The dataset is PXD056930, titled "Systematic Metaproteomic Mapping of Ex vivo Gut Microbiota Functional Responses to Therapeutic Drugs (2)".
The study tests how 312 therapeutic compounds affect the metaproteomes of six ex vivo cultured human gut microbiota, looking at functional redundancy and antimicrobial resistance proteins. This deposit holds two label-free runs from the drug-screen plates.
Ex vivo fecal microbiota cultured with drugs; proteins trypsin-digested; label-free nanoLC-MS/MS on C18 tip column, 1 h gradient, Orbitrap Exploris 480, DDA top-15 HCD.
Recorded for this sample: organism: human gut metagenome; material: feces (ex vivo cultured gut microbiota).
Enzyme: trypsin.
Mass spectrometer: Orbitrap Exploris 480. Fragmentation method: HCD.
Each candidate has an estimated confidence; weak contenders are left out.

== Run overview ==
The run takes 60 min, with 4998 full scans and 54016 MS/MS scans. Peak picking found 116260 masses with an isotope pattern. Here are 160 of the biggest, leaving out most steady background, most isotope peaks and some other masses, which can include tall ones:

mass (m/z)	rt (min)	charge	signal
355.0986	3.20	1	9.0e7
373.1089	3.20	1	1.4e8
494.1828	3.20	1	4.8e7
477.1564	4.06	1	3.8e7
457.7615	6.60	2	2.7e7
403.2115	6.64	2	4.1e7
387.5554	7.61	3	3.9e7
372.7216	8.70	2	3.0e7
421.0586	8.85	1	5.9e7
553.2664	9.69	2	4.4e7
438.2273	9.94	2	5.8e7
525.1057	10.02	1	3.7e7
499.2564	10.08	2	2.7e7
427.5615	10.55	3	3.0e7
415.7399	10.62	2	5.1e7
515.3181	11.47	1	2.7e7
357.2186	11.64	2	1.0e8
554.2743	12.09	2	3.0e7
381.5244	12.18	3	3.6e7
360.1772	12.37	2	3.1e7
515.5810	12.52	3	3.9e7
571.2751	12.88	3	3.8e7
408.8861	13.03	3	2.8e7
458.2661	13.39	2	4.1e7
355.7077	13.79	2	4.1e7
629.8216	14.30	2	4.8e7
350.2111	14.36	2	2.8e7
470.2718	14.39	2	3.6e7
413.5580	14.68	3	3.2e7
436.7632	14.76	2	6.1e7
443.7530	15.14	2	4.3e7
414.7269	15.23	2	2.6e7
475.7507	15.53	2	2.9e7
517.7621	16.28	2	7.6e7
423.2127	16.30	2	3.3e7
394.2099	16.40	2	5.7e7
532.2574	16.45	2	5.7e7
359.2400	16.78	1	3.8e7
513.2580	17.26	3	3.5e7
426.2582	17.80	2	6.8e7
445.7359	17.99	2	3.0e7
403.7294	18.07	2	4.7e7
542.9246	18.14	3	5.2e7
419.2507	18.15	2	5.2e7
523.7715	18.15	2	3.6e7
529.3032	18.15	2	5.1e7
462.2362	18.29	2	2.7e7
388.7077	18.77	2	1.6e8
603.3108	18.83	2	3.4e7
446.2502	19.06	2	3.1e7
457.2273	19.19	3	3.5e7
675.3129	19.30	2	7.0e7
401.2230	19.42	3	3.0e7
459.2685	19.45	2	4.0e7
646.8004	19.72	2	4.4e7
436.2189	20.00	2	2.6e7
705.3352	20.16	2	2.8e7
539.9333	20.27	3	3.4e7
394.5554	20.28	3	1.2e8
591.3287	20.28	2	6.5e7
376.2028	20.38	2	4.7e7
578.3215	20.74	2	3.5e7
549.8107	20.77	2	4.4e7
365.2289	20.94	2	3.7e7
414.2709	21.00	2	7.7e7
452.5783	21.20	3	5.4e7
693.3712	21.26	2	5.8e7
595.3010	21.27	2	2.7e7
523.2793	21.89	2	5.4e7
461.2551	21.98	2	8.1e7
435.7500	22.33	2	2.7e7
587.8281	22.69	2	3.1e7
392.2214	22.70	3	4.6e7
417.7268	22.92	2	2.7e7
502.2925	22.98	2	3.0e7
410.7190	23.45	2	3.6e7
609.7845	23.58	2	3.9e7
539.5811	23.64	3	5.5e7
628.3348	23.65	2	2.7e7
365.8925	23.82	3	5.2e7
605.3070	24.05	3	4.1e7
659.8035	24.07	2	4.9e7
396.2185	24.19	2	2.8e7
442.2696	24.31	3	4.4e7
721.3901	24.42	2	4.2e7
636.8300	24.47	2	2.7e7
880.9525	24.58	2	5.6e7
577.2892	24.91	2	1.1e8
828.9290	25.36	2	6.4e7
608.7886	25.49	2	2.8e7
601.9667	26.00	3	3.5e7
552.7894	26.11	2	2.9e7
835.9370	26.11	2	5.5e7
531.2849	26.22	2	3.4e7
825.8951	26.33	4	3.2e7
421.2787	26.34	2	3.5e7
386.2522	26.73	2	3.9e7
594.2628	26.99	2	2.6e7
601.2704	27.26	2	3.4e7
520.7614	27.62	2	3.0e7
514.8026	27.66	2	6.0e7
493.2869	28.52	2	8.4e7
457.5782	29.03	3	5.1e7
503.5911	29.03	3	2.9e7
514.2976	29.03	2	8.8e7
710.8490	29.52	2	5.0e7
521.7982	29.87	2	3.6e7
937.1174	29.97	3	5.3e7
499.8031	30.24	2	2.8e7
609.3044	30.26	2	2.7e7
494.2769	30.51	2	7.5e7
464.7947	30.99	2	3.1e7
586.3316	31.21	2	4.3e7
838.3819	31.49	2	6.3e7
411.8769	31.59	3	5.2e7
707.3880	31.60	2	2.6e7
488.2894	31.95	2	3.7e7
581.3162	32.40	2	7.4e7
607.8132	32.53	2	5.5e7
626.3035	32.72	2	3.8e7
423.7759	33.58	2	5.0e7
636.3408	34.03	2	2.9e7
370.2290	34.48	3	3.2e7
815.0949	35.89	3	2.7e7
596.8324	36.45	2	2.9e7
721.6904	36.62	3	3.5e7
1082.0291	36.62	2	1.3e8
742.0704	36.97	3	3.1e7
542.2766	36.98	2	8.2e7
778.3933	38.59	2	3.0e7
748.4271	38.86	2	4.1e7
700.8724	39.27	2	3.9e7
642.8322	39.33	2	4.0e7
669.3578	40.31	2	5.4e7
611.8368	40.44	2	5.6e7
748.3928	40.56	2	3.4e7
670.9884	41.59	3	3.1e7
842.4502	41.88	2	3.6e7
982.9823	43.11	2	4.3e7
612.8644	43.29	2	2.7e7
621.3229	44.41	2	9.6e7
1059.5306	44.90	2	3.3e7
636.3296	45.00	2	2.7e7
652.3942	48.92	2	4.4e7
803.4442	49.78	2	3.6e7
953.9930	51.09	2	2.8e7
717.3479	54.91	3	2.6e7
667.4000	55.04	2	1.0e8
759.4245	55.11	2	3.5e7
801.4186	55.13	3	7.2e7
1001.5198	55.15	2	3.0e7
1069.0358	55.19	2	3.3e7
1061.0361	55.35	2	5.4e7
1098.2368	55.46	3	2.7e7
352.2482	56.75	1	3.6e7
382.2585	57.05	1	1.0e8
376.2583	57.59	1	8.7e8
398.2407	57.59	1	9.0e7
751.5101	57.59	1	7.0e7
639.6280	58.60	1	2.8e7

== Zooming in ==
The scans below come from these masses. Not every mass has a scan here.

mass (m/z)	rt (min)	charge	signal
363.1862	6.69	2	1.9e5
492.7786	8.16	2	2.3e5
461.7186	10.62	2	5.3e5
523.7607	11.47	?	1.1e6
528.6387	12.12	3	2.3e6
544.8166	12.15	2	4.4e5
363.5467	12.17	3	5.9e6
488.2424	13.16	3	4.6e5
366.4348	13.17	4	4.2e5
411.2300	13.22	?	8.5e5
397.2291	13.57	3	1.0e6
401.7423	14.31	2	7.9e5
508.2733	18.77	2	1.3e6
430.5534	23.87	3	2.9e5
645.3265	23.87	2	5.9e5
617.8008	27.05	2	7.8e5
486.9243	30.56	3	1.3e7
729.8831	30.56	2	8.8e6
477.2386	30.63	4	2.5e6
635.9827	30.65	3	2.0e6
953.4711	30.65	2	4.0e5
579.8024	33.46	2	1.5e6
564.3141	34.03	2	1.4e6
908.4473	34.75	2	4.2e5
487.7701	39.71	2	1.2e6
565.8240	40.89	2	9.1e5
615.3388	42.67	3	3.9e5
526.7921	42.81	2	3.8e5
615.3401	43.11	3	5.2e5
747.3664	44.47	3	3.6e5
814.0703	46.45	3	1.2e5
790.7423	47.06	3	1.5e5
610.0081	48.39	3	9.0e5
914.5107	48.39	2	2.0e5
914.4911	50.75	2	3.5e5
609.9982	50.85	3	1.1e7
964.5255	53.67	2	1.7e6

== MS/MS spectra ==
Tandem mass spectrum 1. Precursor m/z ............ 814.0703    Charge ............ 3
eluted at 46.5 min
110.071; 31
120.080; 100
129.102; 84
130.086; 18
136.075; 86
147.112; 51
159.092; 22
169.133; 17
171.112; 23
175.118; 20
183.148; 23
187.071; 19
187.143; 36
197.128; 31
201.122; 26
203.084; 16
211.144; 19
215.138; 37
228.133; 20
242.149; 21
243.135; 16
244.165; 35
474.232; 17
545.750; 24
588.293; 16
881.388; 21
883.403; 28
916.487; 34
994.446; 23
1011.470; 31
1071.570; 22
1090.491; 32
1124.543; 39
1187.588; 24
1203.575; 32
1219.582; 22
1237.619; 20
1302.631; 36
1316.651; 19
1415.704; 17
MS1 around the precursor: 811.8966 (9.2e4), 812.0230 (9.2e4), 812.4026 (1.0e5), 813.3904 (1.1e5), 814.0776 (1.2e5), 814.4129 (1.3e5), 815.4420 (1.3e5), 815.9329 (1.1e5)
Sequence: MDPFREVNTLILQC(+57.02)NVHEPK [90%]
Annotated peaks:
- imm(H), 110.07
- imm(F), 120.08
- y1-H2O, 129.10
- y1-NH3, 130.09
- y1, 147.11
- internal TL-CO, 187.14
- internal TL-H2O, 197.13
- internal TL, 215.14
- internal LQ, 242.15
- y2, 244.17
- b9++, 545.75
- y7, 883.40
- y8-NH3, 994.45
- y8, 1011.47
- b9, 1090.49
- y9, 1124.54
- b10, 1203.58
- y10, 1237.62
- b11, 1316.65

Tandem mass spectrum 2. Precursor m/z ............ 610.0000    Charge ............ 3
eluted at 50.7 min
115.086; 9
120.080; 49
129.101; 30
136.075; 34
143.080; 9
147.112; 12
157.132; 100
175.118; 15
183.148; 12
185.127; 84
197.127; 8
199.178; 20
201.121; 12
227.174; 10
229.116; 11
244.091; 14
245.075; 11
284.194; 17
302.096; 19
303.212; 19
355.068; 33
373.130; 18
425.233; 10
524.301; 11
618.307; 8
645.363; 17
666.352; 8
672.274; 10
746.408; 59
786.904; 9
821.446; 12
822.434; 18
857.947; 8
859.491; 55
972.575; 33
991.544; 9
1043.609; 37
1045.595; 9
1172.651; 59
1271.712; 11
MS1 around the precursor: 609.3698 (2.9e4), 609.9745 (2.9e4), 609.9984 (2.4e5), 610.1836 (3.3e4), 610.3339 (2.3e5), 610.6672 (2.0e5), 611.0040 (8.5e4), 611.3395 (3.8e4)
Sequence: LAAGDEVEALITNIDRK [99%]
Annotated peaks:
- internal AA-CO, 115.09
- y1-H2O, 129.10
- internal AA, 143.08
- y1, 147.11
- a2, 157.13
- b2, 185.13
- internal LI-CO, 199.18
- internal EV-CO, 201.12
- internal LI, 227.17
- internal EV, 229.12
- internal AGD, 244.09
- internal DE, 245.08
- internal GDE, 302.10
- y2, 303.21
- internal AGDE, 373.13
- y5, 645.36
- y6, 746.41
- y14++, 786.90
- y15++, 822.43
- y16++, 857.95
- y7, 859.49
- y8, 972.58
- y9, 1043.61
- y10, 1172.65
- y11, 1271.71

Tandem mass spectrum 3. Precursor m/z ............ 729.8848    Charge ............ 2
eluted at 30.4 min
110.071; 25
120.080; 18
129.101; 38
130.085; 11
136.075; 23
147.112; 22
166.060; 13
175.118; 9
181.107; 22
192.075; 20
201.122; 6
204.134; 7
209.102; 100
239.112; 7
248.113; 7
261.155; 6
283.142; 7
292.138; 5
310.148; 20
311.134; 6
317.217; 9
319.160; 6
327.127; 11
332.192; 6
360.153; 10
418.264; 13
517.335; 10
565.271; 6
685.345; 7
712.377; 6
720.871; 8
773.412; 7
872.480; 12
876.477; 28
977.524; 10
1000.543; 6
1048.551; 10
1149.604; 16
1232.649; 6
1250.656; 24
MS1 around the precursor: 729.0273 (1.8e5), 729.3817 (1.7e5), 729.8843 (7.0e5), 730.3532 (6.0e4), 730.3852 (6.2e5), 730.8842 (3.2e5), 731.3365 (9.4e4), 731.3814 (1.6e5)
Sequence: AHTTATPFDVTGLK [99%]
Annotated peaks:
- imm(H), 110.07
- imm(F), 120.08
- y1-H2O, 129.10
- y1-NH3, 130.09
- y1, 147.11
- a2, 181.11
- internal VT, 201.12
- b2, 209.10
- internal HT, 239.11
- b3-H2O, 292.14
- b3, 310.15
- y3, 317.22
- internal PFD, 360.15
- y4, 418.26
- y5, 517.34
- b6-H2O, 565.27
- prec-H2O++, 720.87
- y8, 876.48
- y9, 977.52
- y10, 1048.55
- y11, 1149.60
- y12-H2O, 1232.65
- y12, 1250.66

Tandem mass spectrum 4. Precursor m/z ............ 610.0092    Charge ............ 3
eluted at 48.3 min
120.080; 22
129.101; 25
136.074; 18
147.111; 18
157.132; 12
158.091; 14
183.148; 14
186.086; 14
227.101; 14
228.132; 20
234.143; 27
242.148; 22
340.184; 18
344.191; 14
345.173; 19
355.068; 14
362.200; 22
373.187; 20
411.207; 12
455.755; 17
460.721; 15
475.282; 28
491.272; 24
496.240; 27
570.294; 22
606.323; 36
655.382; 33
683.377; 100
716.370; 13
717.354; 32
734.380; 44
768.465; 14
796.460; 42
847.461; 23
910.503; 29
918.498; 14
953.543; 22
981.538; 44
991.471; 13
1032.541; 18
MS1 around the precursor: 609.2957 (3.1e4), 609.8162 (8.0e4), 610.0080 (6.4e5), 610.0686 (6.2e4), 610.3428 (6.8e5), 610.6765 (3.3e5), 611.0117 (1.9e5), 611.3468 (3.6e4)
Sequence: NTRPTIINALQMLQSK [99%]
Annotated peaks:
- y1-H2O, 129.10
- y1, 147.11
- internal NA-CO, 158.09
- internal NA, 186.09
- internal IN, 228.13
- y2, 234.14
- internal LQ, 242.15
- y3-H2O, 344.19
- y3-NH3, 345.17
- y3, 362.20
- internal LQM, 373.19
- b8++, 455.76
- y4, 475.28
- b9++, 491.27
- b5, 570.29
- y5, 606.32
- a6, 655.38
- b6, 683.38
- y6-H2O, 716.37
- y6-NH3, 717.35
- y6, 734.38
- a7, 768.47
- b7, 796.46
- y7, 847.46
- b8, 910.50
- y8, 918.50
- a9, 953.54
- b9, 981.54
- y9, 1032.54

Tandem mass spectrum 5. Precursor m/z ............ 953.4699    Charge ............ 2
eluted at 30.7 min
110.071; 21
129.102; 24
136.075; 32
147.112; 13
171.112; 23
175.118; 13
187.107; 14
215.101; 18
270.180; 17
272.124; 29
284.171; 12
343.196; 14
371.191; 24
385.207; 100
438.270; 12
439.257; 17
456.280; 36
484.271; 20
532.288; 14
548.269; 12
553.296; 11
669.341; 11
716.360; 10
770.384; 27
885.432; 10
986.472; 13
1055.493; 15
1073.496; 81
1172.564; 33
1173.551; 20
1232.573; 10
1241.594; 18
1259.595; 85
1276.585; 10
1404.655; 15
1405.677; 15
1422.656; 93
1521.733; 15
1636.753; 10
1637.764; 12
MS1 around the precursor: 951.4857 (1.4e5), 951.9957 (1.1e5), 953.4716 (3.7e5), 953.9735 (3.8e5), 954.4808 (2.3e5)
Sequence: LGVDVYSVSTDTHFTHK [99%]
Annotated peaks:
- imm(H), 110.07
- y1-H2O, 129.10
- imm(Y), 136.08
- y1, 147.11
- b2, 171.11
- internal SV, 187.11
- internal VD, 215.10
- b3, 270.18
- internal GVD, 272.12
- y2, 284.17
- internal GVDV, 371.19
- b4, 385.21
- a5, 456.28
- b5, 484.27
- y4, 532.29
- y5, 669.34
- b7-H2O, 716.36
- y6, 770.38
- y8, 986.47
- y9-H2O, 1055.49
- y9, 1073.50
- y10, 1172.56
- y11-H2O, 1241.59
- y11, 1259.60
- y12-H2O, 1404.66
- y12, 1422.66
- y14, 1636.75
- y14 M+1, 1637.76

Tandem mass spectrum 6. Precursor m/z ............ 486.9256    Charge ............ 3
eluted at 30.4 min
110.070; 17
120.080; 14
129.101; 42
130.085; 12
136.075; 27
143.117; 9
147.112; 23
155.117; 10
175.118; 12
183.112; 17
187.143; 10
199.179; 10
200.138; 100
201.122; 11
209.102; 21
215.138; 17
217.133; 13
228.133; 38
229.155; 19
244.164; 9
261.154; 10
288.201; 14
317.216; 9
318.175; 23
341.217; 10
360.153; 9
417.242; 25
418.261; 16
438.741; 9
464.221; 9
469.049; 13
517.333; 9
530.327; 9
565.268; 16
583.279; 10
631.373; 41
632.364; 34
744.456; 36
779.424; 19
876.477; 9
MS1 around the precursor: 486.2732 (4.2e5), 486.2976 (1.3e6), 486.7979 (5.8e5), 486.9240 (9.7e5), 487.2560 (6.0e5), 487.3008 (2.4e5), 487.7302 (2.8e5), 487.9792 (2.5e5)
Same neutral mass as scan 3, at another charge and at about the same time. Recurring here: scan 3's b2, y1, y3, y4, y5 and y8.
Sequence: AHTTATPFDVTGLK [99%]
Annotated peaks:
- imm(H), 110.07
- imm(F), 120.08
- y1-H2O, 129.10
- y1-NH3, 130.09
- y1, 147.11
- y4-NH3++, 201.12
- b2, 209.10
- y3, 317.22
- internal PFD, 360.15
- y4, 418.26
- y8++, 438.74
- b5-H2O, 464.22
- y5, 517.33
- b6-H2O, 565.27
- b6, 583.28
- y6, 632.36
- y7, 779.42
- y8, 876.48

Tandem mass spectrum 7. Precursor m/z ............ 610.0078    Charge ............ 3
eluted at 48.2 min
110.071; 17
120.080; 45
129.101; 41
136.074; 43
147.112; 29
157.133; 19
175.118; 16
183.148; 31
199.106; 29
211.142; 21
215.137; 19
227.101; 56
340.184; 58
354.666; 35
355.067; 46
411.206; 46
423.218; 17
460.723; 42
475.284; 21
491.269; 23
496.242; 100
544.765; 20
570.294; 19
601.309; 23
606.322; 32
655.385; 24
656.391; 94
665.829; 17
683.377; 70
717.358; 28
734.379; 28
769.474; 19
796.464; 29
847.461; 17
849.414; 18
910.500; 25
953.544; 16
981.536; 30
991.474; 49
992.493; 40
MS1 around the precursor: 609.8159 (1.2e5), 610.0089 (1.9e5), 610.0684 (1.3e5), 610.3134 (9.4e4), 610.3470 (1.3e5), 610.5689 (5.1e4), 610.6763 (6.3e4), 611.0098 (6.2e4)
Same precursor as scan 4 and at about the same time. Recurring here: that scan's b8, b9, b9++, y1, y4, y5, y6 and y7.
Sequence: NTRPTIINALQMLQSK [99%]
Annotated peaks:
- y1-H2O, 129.10
- y1, 147.11
- y4, 475.28
- b9++, 491.27
- b5, 570.29
- y5, 606.32
- a6, 655.39
- b6, 683.38
- y6-NH3, 717.36
- y6, 734.38
- b7, 796.46
- y7, 847.46
- b8, 910.50
- a9, 953.54
- b9, 981.54

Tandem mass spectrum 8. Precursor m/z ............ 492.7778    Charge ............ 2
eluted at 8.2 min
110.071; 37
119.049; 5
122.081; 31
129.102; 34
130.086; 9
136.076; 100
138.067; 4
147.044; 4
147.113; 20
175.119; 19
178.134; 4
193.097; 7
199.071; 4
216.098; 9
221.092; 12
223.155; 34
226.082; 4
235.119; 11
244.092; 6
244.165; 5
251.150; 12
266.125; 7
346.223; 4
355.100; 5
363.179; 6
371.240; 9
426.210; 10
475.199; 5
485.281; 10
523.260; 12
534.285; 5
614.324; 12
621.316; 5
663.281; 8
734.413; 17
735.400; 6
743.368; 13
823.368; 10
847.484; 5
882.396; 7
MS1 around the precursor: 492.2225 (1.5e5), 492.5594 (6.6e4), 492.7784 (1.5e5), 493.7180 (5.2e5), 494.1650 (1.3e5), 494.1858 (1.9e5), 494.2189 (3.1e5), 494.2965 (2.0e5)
Sequence: HILSTGGTAK [99%]
Annotated peaks:
- imm(H), 110.07
- y1-H2O, 129.10
- y1-NH3, 130.09
- y1, 147.11
- internal TGG, 216.10
- a2, 223.16
- b2, 251.15
- b3-H2O, 346.22
- y6, 534.29
- y7, 621.32
- y8, 734.41
- y9, 847.48

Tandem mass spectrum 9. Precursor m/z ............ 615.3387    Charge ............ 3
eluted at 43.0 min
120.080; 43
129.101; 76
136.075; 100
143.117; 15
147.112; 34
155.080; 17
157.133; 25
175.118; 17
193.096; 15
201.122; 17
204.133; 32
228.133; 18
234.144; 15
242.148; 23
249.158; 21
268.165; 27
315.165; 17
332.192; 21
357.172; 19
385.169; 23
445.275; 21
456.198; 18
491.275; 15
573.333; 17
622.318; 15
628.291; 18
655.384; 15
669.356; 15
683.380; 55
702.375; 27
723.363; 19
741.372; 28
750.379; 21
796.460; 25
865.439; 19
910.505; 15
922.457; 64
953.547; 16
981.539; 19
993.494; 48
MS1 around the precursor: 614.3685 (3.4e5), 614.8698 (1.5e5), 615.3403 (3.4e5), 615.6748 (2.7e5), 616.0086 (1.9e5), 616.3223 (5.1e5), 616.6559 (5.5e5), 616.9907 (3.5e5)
Relative to scan 4, the neutral mass is about 15.99 Da heavier. Recurring here: that scan's b6, b7, b8, b9, b9++, y1 and y2. Moved by the same mass: that scan's y5 to 622.32, y6 to 750.38.
Sequence: NTRPTIINALQM(+15.99)LQSK [99%]
Annotated peaks:
- y1-H2O, 129.10
- y1, 147.11
- y2, 234.14
- b9++, 491.28
- y5, 622.32
- a6, 655.38
- b6, 683.38
- y6, 750.38
- b7, 796.46
- b8, 910.51
- a9, 953.55
- b9, 981.54
Likely co-fragmented peptide: ESSVAPGLLAGYEQLQGK/3 at m/z 616.32, with y2 204.13, y3 332.19, y4 445.28, y5 573.33, b7 628.29, y6 702.38, b8 741.37, y7 865.44, y8 922.46, y9 993.49

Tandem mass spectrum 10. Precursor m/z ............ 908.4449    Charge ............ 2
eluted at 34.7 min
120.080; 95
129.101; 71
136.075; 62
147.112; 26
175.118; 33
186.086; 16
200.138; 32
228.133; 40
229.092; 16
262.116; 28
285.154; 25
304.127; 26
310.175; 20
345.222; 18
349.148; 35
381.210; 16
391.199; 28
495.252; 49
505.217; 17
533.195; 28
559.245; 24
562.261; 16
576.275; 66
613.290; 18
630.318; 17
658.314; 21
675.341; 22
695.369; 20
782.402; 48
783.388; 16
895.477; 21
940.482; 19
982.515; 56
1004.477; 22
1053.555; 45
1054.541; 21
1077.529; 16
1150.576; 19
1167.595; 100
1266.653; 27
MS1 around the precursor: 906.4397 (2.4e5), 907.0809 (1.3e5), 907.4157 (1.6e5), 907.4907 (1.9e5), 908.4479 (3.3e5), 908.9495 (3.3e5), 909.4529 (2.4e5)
Sequence: SSFNNVNASISSINAYK [99%]
Annotated peaks:
- imm(F), 120.08
- y1-H2O, 129.10
- imm(Y), 136.08
- y1, 147.11
- internal NA, 186.09
- internal IN-CO, 200.14
- internal IN, 228.13
- internal NN, 229.09
- internal FN, 262.12
- internal VNA, 285.15
- b3-H2O, 304.13
- y2, 310.18
- internal SFN, 349.15
- y3, 381.21
- y4, 495.25
- b5-NH3, 533.20
- y6, 695.37
- y7, 782.40
- y8, 895.48
- y9, 982.52
- y10, 1053.56
- y11-NH3, 1150.58
- y11, 1167.60
- y12, 1266.65

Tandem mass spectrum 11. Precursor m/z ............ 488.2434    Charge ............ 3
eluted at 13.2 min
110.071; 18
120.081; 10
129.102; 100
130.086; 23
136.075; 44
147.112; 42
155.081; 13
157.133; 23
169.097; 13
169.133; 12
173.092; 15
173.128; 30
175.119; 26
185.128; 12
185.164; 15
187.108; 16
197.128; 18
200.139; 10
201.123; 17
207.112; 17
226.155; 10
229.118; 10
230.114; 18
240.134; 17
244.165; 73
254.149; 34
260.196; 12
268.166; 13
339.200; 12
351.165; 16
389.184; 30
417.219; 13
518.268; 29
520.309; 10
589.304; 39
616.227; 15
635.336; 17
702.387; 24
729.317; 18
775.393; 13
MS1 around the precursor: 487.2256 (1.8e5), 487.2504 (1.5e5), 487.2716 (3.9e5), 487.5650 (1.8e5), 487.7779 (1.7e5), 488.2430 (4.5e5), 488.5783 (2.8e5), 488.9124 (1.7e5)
Sequence: AYDHELVDSSAKK [90%]
Annotated peaks:
- imm(H), 110.07
- y1-H2O, 129.10
- y1-NH3, 130.09
- imm(Y), 136.08
- y1, 147.11
- a2, 207.11
- y5, 520.31
- b5, 616.23
- y6, 635.34
- b6, 729.32

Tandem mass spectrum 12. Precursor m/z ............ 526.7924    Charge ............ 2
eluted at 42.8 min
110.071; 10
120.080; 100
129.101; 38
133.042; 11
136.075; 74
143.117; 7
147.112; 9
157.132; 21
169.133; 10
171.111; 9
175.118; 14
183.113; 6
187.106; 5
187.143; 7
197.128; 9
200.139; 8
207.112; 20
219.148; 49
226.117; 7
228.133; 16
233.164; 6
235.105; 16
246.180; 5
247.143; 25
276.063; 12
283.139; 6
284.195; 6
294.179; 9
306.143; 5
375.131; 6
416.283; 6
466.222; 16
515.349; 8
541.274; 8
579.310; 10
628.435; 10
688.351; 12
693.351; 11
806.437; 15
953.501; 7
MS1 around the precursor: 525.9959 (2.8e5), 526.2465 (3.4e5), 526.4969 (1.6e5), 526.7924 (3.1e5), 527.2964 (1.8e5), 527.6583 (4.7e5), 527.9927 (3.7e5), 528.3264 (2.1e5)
Sequence: VFLNIGDKF [99%]
Annotated peaks:
- imm(F), 120.08
- a2, 219.15
- b2, 247.14
- y2, 294.18
- y4, 466.22
- y5, 579.31
- y6, 693.35
- y7, 806.44
- y8, 953.50

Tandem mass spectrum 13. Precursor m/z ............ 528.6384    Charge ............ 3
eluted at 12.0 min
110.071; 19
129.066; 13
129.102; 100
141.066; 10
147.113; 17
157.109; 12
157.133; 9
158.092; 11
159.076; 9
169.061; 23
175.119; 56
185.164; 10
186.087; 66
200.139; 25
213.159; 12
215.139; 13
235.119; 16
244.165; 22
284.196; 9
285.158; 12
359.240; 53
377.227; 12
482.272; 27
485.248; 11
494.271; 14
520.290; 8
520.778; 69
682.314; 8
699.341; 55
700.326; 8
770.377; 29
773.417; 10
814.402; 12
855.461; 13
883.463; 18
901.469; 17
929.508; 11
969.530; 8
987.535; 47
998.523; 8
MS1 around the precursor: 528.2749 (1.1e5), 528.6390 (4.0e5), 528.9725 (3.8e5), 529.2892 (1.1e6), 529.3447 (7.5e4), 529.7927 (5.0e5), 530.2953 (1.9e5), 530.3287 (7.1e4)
Sequence: no reliable match

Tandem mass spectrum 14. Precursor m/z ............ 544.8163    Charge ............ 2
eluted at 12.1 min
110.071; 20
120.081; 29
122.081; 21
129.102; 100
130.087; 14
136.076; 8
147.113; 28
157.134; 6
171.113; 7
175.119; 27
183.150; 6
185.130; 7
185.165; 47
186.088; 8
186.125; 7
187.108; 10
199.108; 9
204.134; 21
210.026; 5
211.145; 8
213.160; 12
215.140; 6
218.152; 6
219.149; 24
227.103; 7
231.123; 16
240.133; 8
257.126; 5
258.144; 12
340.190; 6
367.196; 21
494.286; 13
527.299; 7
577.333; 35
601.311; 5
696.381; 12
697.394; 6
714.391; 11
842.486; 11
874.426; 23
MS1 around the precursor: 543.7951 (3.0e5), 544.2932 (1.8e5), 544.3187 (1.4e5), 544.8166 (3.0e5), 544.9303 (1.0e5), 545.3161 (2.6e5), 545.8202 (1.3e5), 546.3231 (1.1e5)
Sequence: FVKHPIYGK [99%]
Annotated peaks:
- imm(H), 110.07
- imm(F), 120.08
- y1-H2O, 129.10
- y1-NH3, 130.09
- imm(Y), 136.08
- y1, 147.11
- y2-H2O, 186.13
- y2-NH3, 187.11
- y2, 204.13
- a2, 219.15
- y3, 367.20
- b4-H2O, 494.29
- y5, 577.33
- y6, 714.39
- y7, 842.49

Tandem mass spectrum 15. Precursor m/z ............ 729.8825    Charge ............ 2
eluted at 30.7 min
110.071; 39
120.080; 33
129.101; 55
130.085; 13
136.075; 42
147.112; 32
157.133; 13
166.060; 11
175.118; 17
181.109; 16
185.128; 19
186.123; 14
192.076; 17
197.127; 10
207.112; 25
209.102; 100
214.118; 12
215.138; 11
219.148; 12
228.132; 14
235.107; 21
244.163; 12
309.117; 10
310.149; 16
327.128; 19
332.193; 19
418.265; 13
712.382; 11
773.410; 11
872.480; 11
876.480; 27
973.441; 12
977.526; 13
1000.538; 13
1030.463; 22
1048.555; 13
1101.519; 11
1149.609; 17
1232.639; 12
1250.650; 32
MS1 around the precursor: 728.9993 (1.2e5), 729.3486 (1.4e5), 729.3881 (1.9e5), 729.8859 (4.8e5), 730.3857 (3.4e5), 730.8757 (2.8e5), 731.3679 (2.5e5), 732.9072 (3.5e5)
Same neutral mass as scan 6, in a different charge state and at about the same time. Recurring here: that scan's b2, y1, y4 and y8.
Sequence: AHTTATPFDVTGLK [99%]
Annotated peaks:
- imm(H), 110.07
- imm(F), 120.08
- y1-H2O, 129.10
- y1-NH3, 130.09
- y1, 147.11
- a2, 181.11
- b2, 209.10
- b3, 310.15
- y4, 418.27
- y8, 876.48
- y9, 977.53
- y10, 1048.56
- y11, 1149.61
- y12-H2O, 1232.64
- y12, 1250.65

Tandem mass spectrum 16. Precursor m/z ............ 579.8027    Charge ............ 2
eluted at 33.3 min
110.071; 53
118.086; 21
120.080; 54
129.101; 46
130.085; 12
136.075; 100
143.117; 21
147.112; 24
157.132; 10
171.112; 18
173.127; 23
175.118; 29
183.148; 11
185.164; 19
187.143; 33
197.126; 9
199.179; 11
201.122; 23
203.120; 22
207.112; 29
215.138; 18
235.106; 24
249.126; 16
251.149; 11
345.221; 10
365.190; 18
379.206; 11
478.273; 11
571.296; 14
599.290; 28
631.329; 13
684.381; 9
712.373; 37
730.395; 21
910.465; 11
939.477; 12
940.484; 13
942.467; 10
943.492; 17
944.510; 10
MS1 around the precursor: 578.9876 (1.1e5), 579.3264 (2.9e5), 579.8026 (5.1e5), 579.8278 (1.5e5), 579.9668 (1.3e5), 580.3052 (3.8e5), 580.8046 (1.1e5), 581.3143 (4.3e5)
Sequence: YAVQHIPTMV [99%]
Annotated peaks:
- imm(H), 110.07
- y1, 118.09
- imm(Y), 136.08
- a2, 207.11
- b2, 235.11
- y2, 249.13
- internal VQH, 365.19
- internal QHI, 379.21
- internal VQHI, 478.27
- a5, 571.30
- b5, 599.29
- a6, 684.38
- b6, 712.37
- b8, 910.47

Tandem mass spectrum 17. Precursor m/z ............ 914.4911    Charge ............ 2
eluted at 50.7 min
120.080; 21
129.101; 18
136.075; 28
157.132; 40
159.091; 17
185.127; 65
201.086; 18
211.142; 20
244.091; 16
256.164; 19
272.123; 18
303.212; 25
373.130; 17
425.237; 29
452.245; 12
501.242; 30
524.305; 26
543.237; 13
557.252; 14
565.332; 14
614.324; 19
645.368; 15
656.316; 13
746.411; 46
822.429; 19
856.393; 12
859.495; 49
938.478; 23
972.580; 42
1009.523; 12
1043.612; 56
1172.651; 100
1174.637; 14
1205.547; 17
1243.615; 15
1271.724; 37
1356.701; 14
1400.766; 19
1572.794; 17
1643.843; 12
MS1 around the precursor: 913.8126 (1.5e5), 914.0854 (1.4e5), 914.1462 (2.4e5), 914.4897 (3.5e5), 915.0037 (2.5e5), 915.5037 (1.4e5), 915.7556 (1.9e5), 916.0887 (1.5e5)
The same neutral mass as scan 2, at another charge and at about the same time. Shared peaks include scan 2's y5, y6, y7, y8, y9, y10, y11 and y15++.
Sequence: LAAGDEVEALITNIDRK [99%]
Annotated peaks:
- y1-H2O, 129.10
- a2, 157.13
- b2, 185.13
- internal EA, 201.09
- internal AGD, 244.09
- b3, 256.16
- y2, 303.21
- b6, 557.25
- y5, 645.37
- b7, 656.32
- y6, 746.41
- y15++, 822.43
- b9, 856.39
- y7, 859.50
- y8, 972.58
- y9, 1043.61
- y10, 1172.65
- y11, 1271.72
- y12, 1400.77
- y15, 1643.84
Likely co-fragmented peptide: AIAEAEAYPGPSLIIAYAPC(+57.02)INHGIK/3 at m/z 913.81, with y8 938.48, y9 1009.52, y11 1243.62, y12 1356.70

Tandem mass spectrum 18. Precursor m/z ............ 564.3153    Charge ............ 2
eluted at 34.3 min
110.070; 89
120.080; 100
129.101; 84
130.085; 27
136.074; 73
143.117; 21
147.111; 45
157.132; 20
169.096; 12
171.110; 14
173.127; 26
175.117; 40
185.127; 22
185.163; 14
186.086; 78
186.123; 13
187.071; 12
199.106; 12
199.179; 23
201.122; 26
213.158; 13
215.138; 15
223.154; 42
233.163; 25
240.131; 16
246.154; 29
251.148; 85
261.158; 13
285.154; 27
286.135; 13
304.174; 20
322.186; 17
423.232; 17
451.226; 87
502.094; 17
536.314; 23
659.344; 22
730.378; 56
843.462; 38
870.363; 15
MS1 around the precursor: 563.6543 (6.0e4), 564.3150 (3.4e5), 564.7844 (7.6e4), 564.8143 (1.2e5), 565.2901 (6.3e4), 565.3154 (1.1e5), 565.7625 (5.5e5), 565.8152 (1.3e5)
Sequence: ANVLAALNDAR [99%]
Annotated peaks:
- y1, 175.12
- b2, 186.09
- y2, 246.15
- b3, 285.15
- y6, 659.34
- y7, 730.38
- y8, 843.46

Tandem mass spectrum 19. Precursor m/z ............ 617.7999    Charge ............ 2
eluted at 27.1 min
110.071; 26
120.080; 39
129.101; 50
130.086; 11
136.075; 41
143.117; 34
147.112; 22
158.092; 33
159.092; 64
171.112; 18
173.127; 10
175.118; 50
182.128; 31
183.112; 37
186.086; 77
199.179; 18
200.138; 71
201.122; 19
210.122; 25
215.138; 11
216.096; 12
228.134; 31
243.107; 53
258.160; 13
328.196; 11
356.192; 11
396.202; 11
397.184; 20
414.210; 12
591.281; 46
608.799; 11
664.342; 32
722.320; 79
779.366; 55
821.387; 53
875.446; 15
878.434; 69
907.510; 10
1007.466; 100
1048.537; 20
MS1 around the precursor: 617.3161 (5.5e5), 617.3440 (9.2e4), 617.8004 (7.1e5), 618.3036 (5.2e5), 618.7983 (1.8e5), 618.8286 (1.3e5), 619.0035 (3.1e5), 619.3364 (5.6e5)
Sequence: QVWVMGNTGSR [90%]
Annotated peaks:
- y1-NH3, 158.09
- imm(W), 159.09
- y1, 175.12
- a2, 200.14
- b2-H2O, 210.12
- internal NT, 216.10
- b2, 228.13
- b3-H2O, 396.20
- b3-NH3, 397.18
- b3, 414.21
- y6, 591.28
- prec-H2O++, 608.80
- y7, 722.32
- y8, 821.39
- y9, 1007.47

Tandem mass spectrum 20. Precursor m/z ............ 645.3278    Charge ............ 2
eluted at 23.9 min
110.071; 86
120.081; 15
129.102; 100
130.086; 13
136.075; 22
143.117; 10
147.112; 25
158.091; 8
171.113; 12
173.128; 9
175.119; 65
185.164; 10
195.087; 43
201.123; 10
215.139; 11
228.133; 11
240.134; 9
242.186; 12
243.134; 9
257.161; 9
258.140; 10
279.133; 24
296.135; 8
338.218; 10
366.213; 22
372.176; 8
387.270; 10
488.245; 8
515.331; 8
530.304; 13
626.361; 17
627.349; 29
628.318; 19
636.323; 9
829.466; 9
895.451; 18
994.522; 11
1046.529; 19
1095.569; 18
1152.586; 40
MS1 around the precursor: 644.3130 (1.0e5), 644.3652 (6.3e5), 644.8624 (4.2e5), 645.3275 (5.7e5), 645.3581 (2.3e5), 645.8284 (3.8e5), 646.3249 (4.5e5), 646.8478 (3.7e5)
Sequence: HGTVSVLEYER [99%]
Annotated peaks:
- imm(H), 110.07
- imm(Y), 136.08
- y1-NH3, 158.09
- internal TV-CO, 173.13
- y1, 175.12
- b2, 195.09
- internal TV, 201.12
- internal LE-CO, 215.14
- internal LE, 243.13
- b3, 296.14
- prec-H2O++, 636.32
- y7, 895.45
- y8, 994.52
- y9, 1095.57
- y10, 1152.59

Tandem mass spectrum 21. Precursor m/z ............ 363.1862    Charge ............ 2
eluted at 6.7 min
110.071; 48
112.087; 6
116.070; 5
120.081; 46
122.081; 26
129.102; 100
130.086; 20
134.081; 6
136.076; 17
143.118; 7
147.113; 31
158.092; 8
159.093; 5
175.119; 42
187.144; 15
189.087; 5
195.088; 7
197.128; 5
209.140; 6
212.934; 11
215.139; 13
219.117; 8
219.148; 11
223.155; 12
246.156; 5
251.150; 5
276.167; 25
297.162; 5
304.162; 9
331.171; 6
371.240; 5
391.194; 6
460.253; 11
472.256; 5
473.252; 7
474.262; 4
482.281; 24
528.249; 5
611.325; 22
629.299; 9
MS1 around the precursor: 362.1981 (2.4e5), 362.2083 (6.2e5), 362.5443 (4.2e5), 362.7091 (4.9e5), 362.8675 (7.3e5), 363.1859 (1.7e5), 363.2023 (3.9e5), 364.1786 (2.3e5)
Sequence: no reliable match

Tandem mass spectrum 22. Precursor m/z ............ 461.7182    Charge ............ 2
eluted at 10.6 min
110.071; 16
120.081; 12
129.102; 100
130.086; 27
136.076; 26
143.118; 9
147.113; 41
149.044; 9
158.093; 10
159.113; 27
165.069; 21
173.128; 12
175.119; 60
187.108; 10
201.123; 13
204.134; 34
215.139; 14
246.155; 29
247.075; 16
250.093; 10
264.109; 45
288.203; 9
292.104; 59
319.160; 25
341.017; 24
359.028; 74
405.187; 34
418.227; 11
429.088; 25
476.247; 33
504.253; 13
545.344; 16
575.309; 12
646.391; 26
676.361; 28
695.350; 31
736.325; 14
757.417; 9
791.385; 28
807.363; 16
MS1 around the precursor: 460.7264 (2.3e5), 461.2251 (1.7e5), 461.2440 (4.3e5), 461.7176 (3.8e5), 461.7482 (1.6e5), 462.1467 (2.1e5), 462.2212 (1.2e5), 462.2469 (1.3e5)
Sequence: MDTVTEAR [99%]
Annotated peaks:
- y1-NH3, 158.09
- y1, 175.12
- y2, 246.16
- b2, 247.08
- y4, 476.25
- y5, 575.31
- y6, 676.36
- y7, 791.39

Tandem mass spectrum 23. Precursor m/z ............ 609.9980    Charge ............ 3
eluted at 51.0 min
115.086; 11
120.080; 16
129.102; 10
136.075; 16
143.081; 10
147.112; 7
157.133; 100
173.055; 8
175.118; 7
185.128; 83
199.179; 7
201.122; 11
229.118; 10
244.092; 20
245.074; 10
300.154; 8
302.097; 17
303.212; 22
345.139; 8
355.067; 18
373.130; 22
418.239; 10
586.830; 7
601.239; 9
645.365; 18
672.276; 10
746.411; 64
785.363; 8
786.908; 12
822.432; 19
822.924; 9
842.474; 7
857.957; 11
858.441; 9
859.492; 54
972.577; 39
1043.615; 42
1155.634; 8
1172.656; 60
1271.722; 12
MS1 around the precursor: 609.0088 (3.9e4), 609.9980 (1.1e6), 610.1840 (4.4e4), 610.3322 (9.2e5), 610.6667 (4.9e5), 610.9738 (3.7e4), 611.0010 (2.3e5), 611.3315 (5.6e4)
The same neutral mass as scan 17, at another charge and at about the same time. The peaks in common include scan 17's y5, y6, y7, y8, y9, y10, y11 and y15++.
Sequence: LAAGDEVEALITNIDRK [99%]
Annotated peaks:
- internal AA-CO, 115.09
- y1-H2O, 129.10
- internal AA, 143.08
- y1, 147.11
- a2, 157.13
- internal GD, 173.06
- b2, 185.13
- internal EV-CO, 201.12
- internal EV, 229.12
- internal AGD, 244.09
- internal DE, 245.07
- internal VEA, 300.15
- internal GDE, 302.10
- y2, 303.21
- internal AGDE, 373.13
- y3, 418.24
- y10++, 586.83
- y5, 645.37
- y6, 746.41
- b8, 785.36
- y14++, 786.91
- y15++, 822.43
- y7-NH3, 842.47
- y7, 859.49
- y8, 972.58
- y9, 1043.62
- y10-NH3, 1155.63
- y10, 1172.66
- y11, 1271.72

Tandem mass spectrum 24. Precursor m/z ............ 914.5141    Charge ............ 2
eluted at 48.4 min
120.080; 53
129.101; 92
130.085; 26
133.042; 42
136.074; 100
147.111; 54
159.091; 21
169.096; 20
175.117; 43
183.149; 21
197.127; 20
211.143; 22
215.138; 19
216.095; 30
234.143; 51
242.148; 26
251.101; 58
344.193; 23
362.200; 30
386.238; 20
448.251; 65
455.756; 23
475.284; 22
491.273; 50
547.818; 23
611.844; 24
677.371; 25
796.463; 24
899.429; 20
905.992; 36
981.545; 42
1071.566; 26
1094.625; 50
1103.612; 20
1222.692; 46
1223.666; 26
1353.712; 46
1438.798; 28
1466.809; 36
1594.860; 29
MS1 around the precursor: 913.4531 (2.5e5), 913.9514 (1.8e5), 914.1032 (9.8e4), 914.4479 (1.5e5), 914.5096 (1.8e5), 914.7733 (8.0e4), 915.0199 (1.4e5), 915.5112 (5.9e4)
The same neutral mass as scan 4, in a different charge state and at about the same time. The peaks in common include that scan's b7, b8++, b9, b9++, y1, y2, y3 and y4.
Sequence: NTRPTIINALQMLQSK [99%]
Annotated peaks:
- y1-H2O, 129.10
- y1-NH3, 130.09
- y1, 147.11
- internal TI-H2O, 197.13
- internal TI, 215.14
- b2, 216.10
- y2, 234.14
- internal LQ, 242.15
- y3-H2O, 344.19
- y3, 362.20
- b8++, 455.76
- y4, 475.28
- b9++, 491.27
- b10++, 547.82
- b11++, 611.84
- b12++, 677.37
- b7, 796.46
- prec-NH3++, 905.99
- b9, 981.55
- b10, 1094.63
- b11, 1222.69
- b12, 1353.71
- y13-H2O, 1438.80
- b13, 1466.81
- b14, 1594.86

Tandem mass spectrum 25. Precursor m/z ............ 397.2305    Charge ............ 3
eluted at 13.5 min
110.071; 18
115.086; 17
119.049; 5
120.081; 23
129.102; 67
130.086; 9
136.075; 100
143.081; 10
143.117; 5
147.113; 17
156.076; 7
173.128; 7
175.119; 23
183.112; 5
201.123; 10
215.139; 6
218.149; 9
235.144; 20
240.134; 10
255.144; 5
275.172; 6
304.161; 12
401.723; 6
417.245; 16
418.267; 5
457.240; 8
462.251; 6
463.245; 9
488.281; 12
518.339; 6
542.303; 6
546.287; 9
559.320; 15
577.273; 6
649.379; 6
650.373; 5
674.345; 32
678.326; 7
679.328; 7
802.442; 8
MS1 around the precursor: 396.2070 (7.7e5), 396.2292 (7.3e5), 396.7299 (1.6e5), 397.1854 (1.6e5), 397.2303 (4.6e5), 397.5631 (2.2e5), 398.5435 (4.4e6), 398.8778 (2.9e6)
Sequence: KVVTEGIAHVH [50%]; alternatively KFWRPGITGK [15%]
Another sequence also explains some of the peaks.
Annotated peaks (first sequence):
- imm(H), 110.07
- y1, 156.08
- y2, 255.14
- y4, 463.25

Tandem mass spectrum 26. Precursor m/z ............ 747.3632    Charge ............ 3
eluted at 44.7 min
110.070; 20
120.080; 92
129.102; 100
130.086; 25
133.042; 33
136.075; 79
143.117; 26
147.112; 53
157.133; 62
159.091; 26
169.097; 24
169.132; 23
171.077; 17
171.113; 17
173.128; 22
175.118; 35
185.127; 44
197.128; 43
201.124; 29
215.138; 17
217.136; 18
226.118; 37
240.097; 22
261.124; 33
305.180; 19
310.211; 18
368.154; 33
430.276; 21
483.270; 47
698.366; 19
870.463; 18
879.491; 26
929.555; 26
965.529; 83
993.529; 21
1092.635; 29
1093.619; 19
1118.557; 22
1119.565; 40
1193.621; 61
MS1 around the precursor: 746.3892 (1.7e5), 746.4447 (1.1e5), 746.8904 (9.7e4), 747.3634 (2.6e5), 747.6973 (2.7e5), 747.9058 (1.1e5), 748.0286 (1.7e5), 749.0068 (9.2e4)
Sequence: AIATC(+57.02)QC(+57.02)LEPMPAVSHWLR [90%]
Annotated peaks:
- imm(H), 110.07
- imm(C(cam)), 133.04
- a2, 157.13
- imm(W), 159.09
- y1, 175.12
- b2, 185.13
- y8++, 483.27
- y5, 698.37
- y8, 965.53
- y10, 1193.62

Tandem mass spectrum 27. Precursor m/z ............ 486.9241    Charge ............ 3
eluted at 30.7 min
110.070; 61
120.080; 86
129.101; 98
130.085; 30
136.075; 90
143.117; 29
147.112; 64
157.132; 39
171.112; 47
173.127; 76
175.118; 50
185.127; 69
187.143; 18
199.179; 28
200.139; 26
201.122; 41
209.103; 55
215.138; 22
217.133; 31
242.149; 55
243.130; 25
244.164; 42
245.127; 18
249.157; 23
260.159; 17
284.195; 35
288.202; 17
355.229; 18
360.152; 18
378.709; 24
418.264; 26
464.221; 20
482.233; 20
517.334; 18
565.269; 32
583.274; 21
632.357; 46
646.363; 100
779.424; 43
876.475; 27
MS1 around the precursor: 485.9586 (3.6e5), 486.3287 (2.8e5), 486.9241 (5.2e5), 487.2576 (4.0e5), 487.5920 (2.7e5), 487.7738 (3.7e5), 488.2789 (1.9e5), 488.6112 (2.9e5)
Same neutral mass as scan 15, at another charge and at about the same time. Recurring here: scan 15's b2, y1, y4 and y8.
Sequence: AHTTATPFDVTGLK [99%]
Annotated peaks:
- imm(H), 110.07
- imm(F), 120.08
- y1-H2O, 129.10
- y1-NH3, 130.09
- y1, 147.11
- y4-NH3++, 201.12
- b2, 209.10
- internal PFD, 360.15
- y4, 418.26
- b5-H2O, 464.22
- b5, 482.23
- y5, 517.33
- b6-H2O, 565.27
- b6, 583.27
- y6, 632.36
- y7, 779.42
- y8, 876.48

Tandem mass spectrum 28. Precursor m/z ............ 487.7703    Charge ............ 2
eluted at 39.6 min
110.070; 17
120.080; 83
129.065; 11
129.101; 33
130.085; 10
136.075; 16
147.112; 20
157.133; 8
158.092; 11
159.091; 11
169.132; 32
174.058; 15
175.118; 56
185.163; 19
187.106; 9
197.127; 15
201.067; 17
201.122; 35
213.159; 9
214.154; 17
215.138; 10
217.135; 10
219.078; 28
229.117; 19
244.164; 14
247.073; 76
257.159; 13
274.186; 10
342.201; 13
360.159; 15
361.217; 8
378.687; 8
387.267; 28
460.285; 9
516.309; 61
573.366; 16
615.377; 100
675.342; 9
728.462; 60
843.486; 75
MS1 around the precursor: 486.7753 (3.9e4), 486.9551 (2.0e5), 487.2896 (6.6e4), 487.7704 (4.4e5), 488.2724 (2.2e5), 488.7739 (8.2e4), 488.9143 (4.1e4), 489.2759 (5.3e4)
Sequence: MDIVELVR [99%]
Annotated peaks:
- y1-NH3, 158.09
- y1, 175.12
- internal IV-CO, 185.16
- internal DI-CO, 201.12
- internal IV, 213.16
- a2, 219.08
- internal DI, 229.12
- b2, 247.07
- y2-NH3, 257.16
- y2, 274.19
- internal IVE, 342.20
- b3, 360.16
- y3, 387.27
- y4, 516.31
- y5, 615.38
- y6, 728.46
- y7, 843.49

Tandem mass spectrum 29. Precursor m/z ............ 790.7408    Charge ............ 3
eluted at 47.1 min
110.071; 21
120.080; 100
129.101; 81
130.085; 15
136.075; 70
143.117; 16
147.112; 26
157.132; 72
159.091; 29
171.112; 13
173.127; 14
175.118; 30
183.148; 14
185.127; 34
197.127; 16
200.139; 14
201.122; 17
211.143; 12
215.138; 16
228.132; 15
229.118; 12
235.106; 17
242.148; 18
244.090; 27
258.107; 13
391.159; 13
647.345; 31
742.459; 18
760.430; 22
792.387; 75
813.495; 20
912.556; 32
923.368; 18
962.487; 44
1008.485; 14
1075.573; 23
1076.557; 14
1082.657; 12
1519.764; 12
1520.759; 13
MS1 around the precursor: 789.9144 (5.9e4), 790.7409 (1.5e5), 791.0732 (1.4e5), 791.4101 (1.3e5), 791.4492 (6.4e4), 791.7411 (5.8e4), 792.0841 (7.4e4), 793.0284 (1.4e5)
Sequence: AIENFYISN(+0.98)NKISDIPEFVR [40%]; alternatively AIENFYISNN(+0.98)KISDIPEFVR [35%]; alternatively AIENFYISNNKISDIPEFVR as its M+1 isotope [10%]
Annotated peaks (first sequence):
- imm(F), 120.08
- imm(Y), 136.08
- a2, 157.13
- internal IS-CO, 173.13
- y1, 175.12
- internal IP-CO, 183.15
- b2, 185.13
- internal IS, 201.12
- internal IP, 211.14
- internal DI, 229.12
- internal EN, 244.09
- internal ENF, 391.16
- y5, 647.35
- y6, 760.43
- y8, 962.49
- y9, 1075.57
- y13, 1519.76
- y13 M+1, 1520.76

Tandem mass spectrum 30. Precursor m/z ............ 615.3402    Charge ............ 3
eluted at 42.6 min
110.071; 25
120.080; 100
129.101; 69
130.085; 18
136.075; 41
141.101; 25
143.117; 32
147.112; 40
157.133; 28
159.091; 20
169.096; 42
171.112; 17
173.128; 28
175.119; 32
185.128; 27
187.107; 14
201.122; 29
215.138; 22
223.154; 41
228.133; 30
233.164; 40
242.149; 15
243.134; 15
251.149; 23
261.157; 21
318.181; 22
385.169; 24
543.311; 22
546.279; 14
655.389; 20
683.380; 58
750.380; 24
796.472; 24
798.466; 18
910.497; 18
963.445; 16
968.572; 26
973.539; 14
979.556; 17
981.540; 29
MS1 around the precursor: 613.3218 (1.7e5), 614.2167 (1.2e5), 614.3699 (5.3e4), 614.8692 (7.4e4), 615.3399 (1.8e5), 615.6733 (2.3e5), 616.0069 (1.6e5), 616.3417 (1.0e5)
The same precursor as scan 9 and at about the same time. Shared peaks include that scan's b6, b7, b8, b9, y1 and y6.
Sequence: NTRPTIINALQM(+15.99)LQSK [90%]
Annotated peaks:
- y1-H2O, 129.10
- y1-NH3, 130.09
- y1, 147.11
- a6, 655.39
- b6, 683.38
- y6, 750.38
- b7, 796.47
- b8, 910.50
- b9, 981.54

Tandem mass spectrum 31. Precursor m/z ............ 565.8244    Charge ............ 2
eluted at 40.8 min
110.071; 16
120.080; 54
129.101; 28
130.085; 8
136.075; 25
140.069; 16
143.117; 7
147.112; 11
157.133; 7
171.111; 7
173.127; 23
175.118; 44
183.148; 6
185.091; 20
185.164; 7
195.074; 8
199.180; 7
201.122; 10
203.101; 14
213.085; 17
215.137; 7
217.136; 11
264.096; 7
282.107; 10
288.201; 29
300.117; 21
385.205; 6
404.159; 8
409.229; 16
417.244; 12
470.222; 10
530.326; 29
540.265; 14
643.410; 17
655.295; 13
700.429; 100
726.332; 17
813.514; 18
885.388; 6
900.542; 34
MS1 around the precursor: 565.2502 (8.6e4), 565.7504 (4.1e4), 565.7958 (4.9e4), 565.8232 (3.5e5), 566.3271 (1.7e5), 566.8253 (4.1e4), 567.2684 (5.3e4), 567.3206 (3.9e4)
Sequence: ETSLGLLEIR [99%]
Annotated peaks:
- internal LG-CO, 143.12
- internal LG, 171.11
- internal SL-CO, 173.13
- y1, 175.12
- internal SL, 201.12
- a2, 203.10
- b2-H2O, 213.09
- y2, 288.20
- b3-H2O, 300.12
- y3, 417.24
- b5-H2O, 470.22
- y4, 530.33
- y5, 643.41
- y6, 700.43
- y7, 813.51
- y8, 900.54

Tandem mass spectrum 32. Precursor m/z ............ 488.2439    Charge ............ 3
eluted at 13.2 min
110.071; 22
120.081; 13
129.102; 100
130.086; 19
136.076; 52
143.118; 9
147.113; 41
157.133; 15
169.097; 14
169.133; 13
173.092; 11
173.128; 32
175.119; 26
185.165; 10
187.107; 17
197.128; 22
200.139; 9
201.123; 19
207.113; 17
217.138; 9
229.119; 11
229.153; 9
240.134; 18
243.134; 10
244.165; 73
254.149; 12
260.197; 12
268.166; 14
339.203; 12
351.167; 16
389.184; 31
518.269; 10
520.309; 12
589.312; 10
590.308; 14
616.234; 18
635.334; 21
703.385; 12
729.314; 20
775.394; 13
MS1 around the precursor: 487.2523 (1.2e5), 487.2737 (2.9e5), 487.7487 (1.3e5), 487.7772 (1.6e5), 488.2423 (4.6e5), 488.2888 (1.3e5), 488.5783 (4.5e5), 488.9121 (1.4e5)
The same precursor as scan 11 and at about the same time. Shared peaks include that scan's b5, b6, y1, y5 and y6.
Sequence: AYDHELVDSSAKK [99%]
Annotated peaks:
- imm(H), 110.07
- y1-H2O, 129.10
- y1-NH3, 130.09
- imm(Y), 136.08
- y1, 147.11
- a2, 207.11
- y4++, 217.14
- y5, 520.31
- b5, 616.23
- y6, 635.33
- b6, 729.31

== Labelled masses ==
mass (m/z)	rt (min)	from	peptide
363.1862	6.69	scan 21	unassigned
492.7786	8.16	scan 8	HILSTGGTAK
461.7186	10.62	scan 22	MDTVTEAR
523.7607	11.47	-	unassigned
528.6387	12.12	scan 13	unassigned
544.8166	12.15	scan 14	FVKHPIYGK
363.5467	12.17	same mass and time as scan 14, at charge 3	FVKHPIYGK
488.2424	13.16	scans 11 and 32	AYDHELVDSSAKK
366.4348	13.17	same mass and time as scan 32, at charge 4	AYDHELVDSSAKK
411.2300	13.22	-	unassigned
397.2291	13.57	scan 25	KVVTEGIAHVH (uncertain)
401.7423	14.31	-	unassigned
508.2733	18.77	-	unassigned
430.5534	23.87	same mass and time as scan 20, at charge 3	HGTVSVLEYER
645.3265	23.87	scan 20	HGTVSVLEYER
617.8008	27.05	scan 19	QVWVMGNTGSR
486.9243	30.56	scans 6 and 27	AHTTATPFDVTGLK
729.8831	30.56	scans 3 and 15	AHTTATPFDVTGLK
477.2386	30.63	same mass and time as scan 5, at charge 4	LGVDVYSVSTDTHFTHK
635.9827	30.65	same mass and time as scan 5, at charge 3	LGVDVYSVSTDTHFTHK
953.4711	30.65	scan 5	LGVDVYSVSTDTHFTHK
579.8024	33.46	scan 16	YAVQHIPTMV
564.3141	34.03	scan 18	ANVLAALNDAR
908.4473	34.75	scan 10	SSFNNVNASISSINAYK
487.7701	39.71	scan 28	MDIVELVR
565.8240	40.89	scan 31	ETSLGLLEIR
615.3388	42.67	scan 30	NTRPTIINALQM(+15.99)LQSK
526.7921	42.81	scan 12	VFLNIGDKF
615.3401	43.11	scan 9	NTRPTIINALQM(+15.99)LQSK
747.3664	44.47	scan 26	AIATC(+57.02)QC(+57.02)LEPMPAVSHWLR
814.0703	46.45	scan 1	MDPFREVNTLILQC(+57.02)NVHEPK
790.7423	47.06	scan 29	AIENFYISN(+0.98)NKISDIPEFVR (modification uncertain)
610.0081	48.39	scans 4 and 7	NTRPTIINALQMLQSK
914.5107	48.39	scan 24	NTRPTIINALQMLQSK
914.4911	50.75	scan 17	LAAGDEVEALITNIDRK
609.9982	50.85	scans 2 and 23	LAAGDEVEALITNIDRK
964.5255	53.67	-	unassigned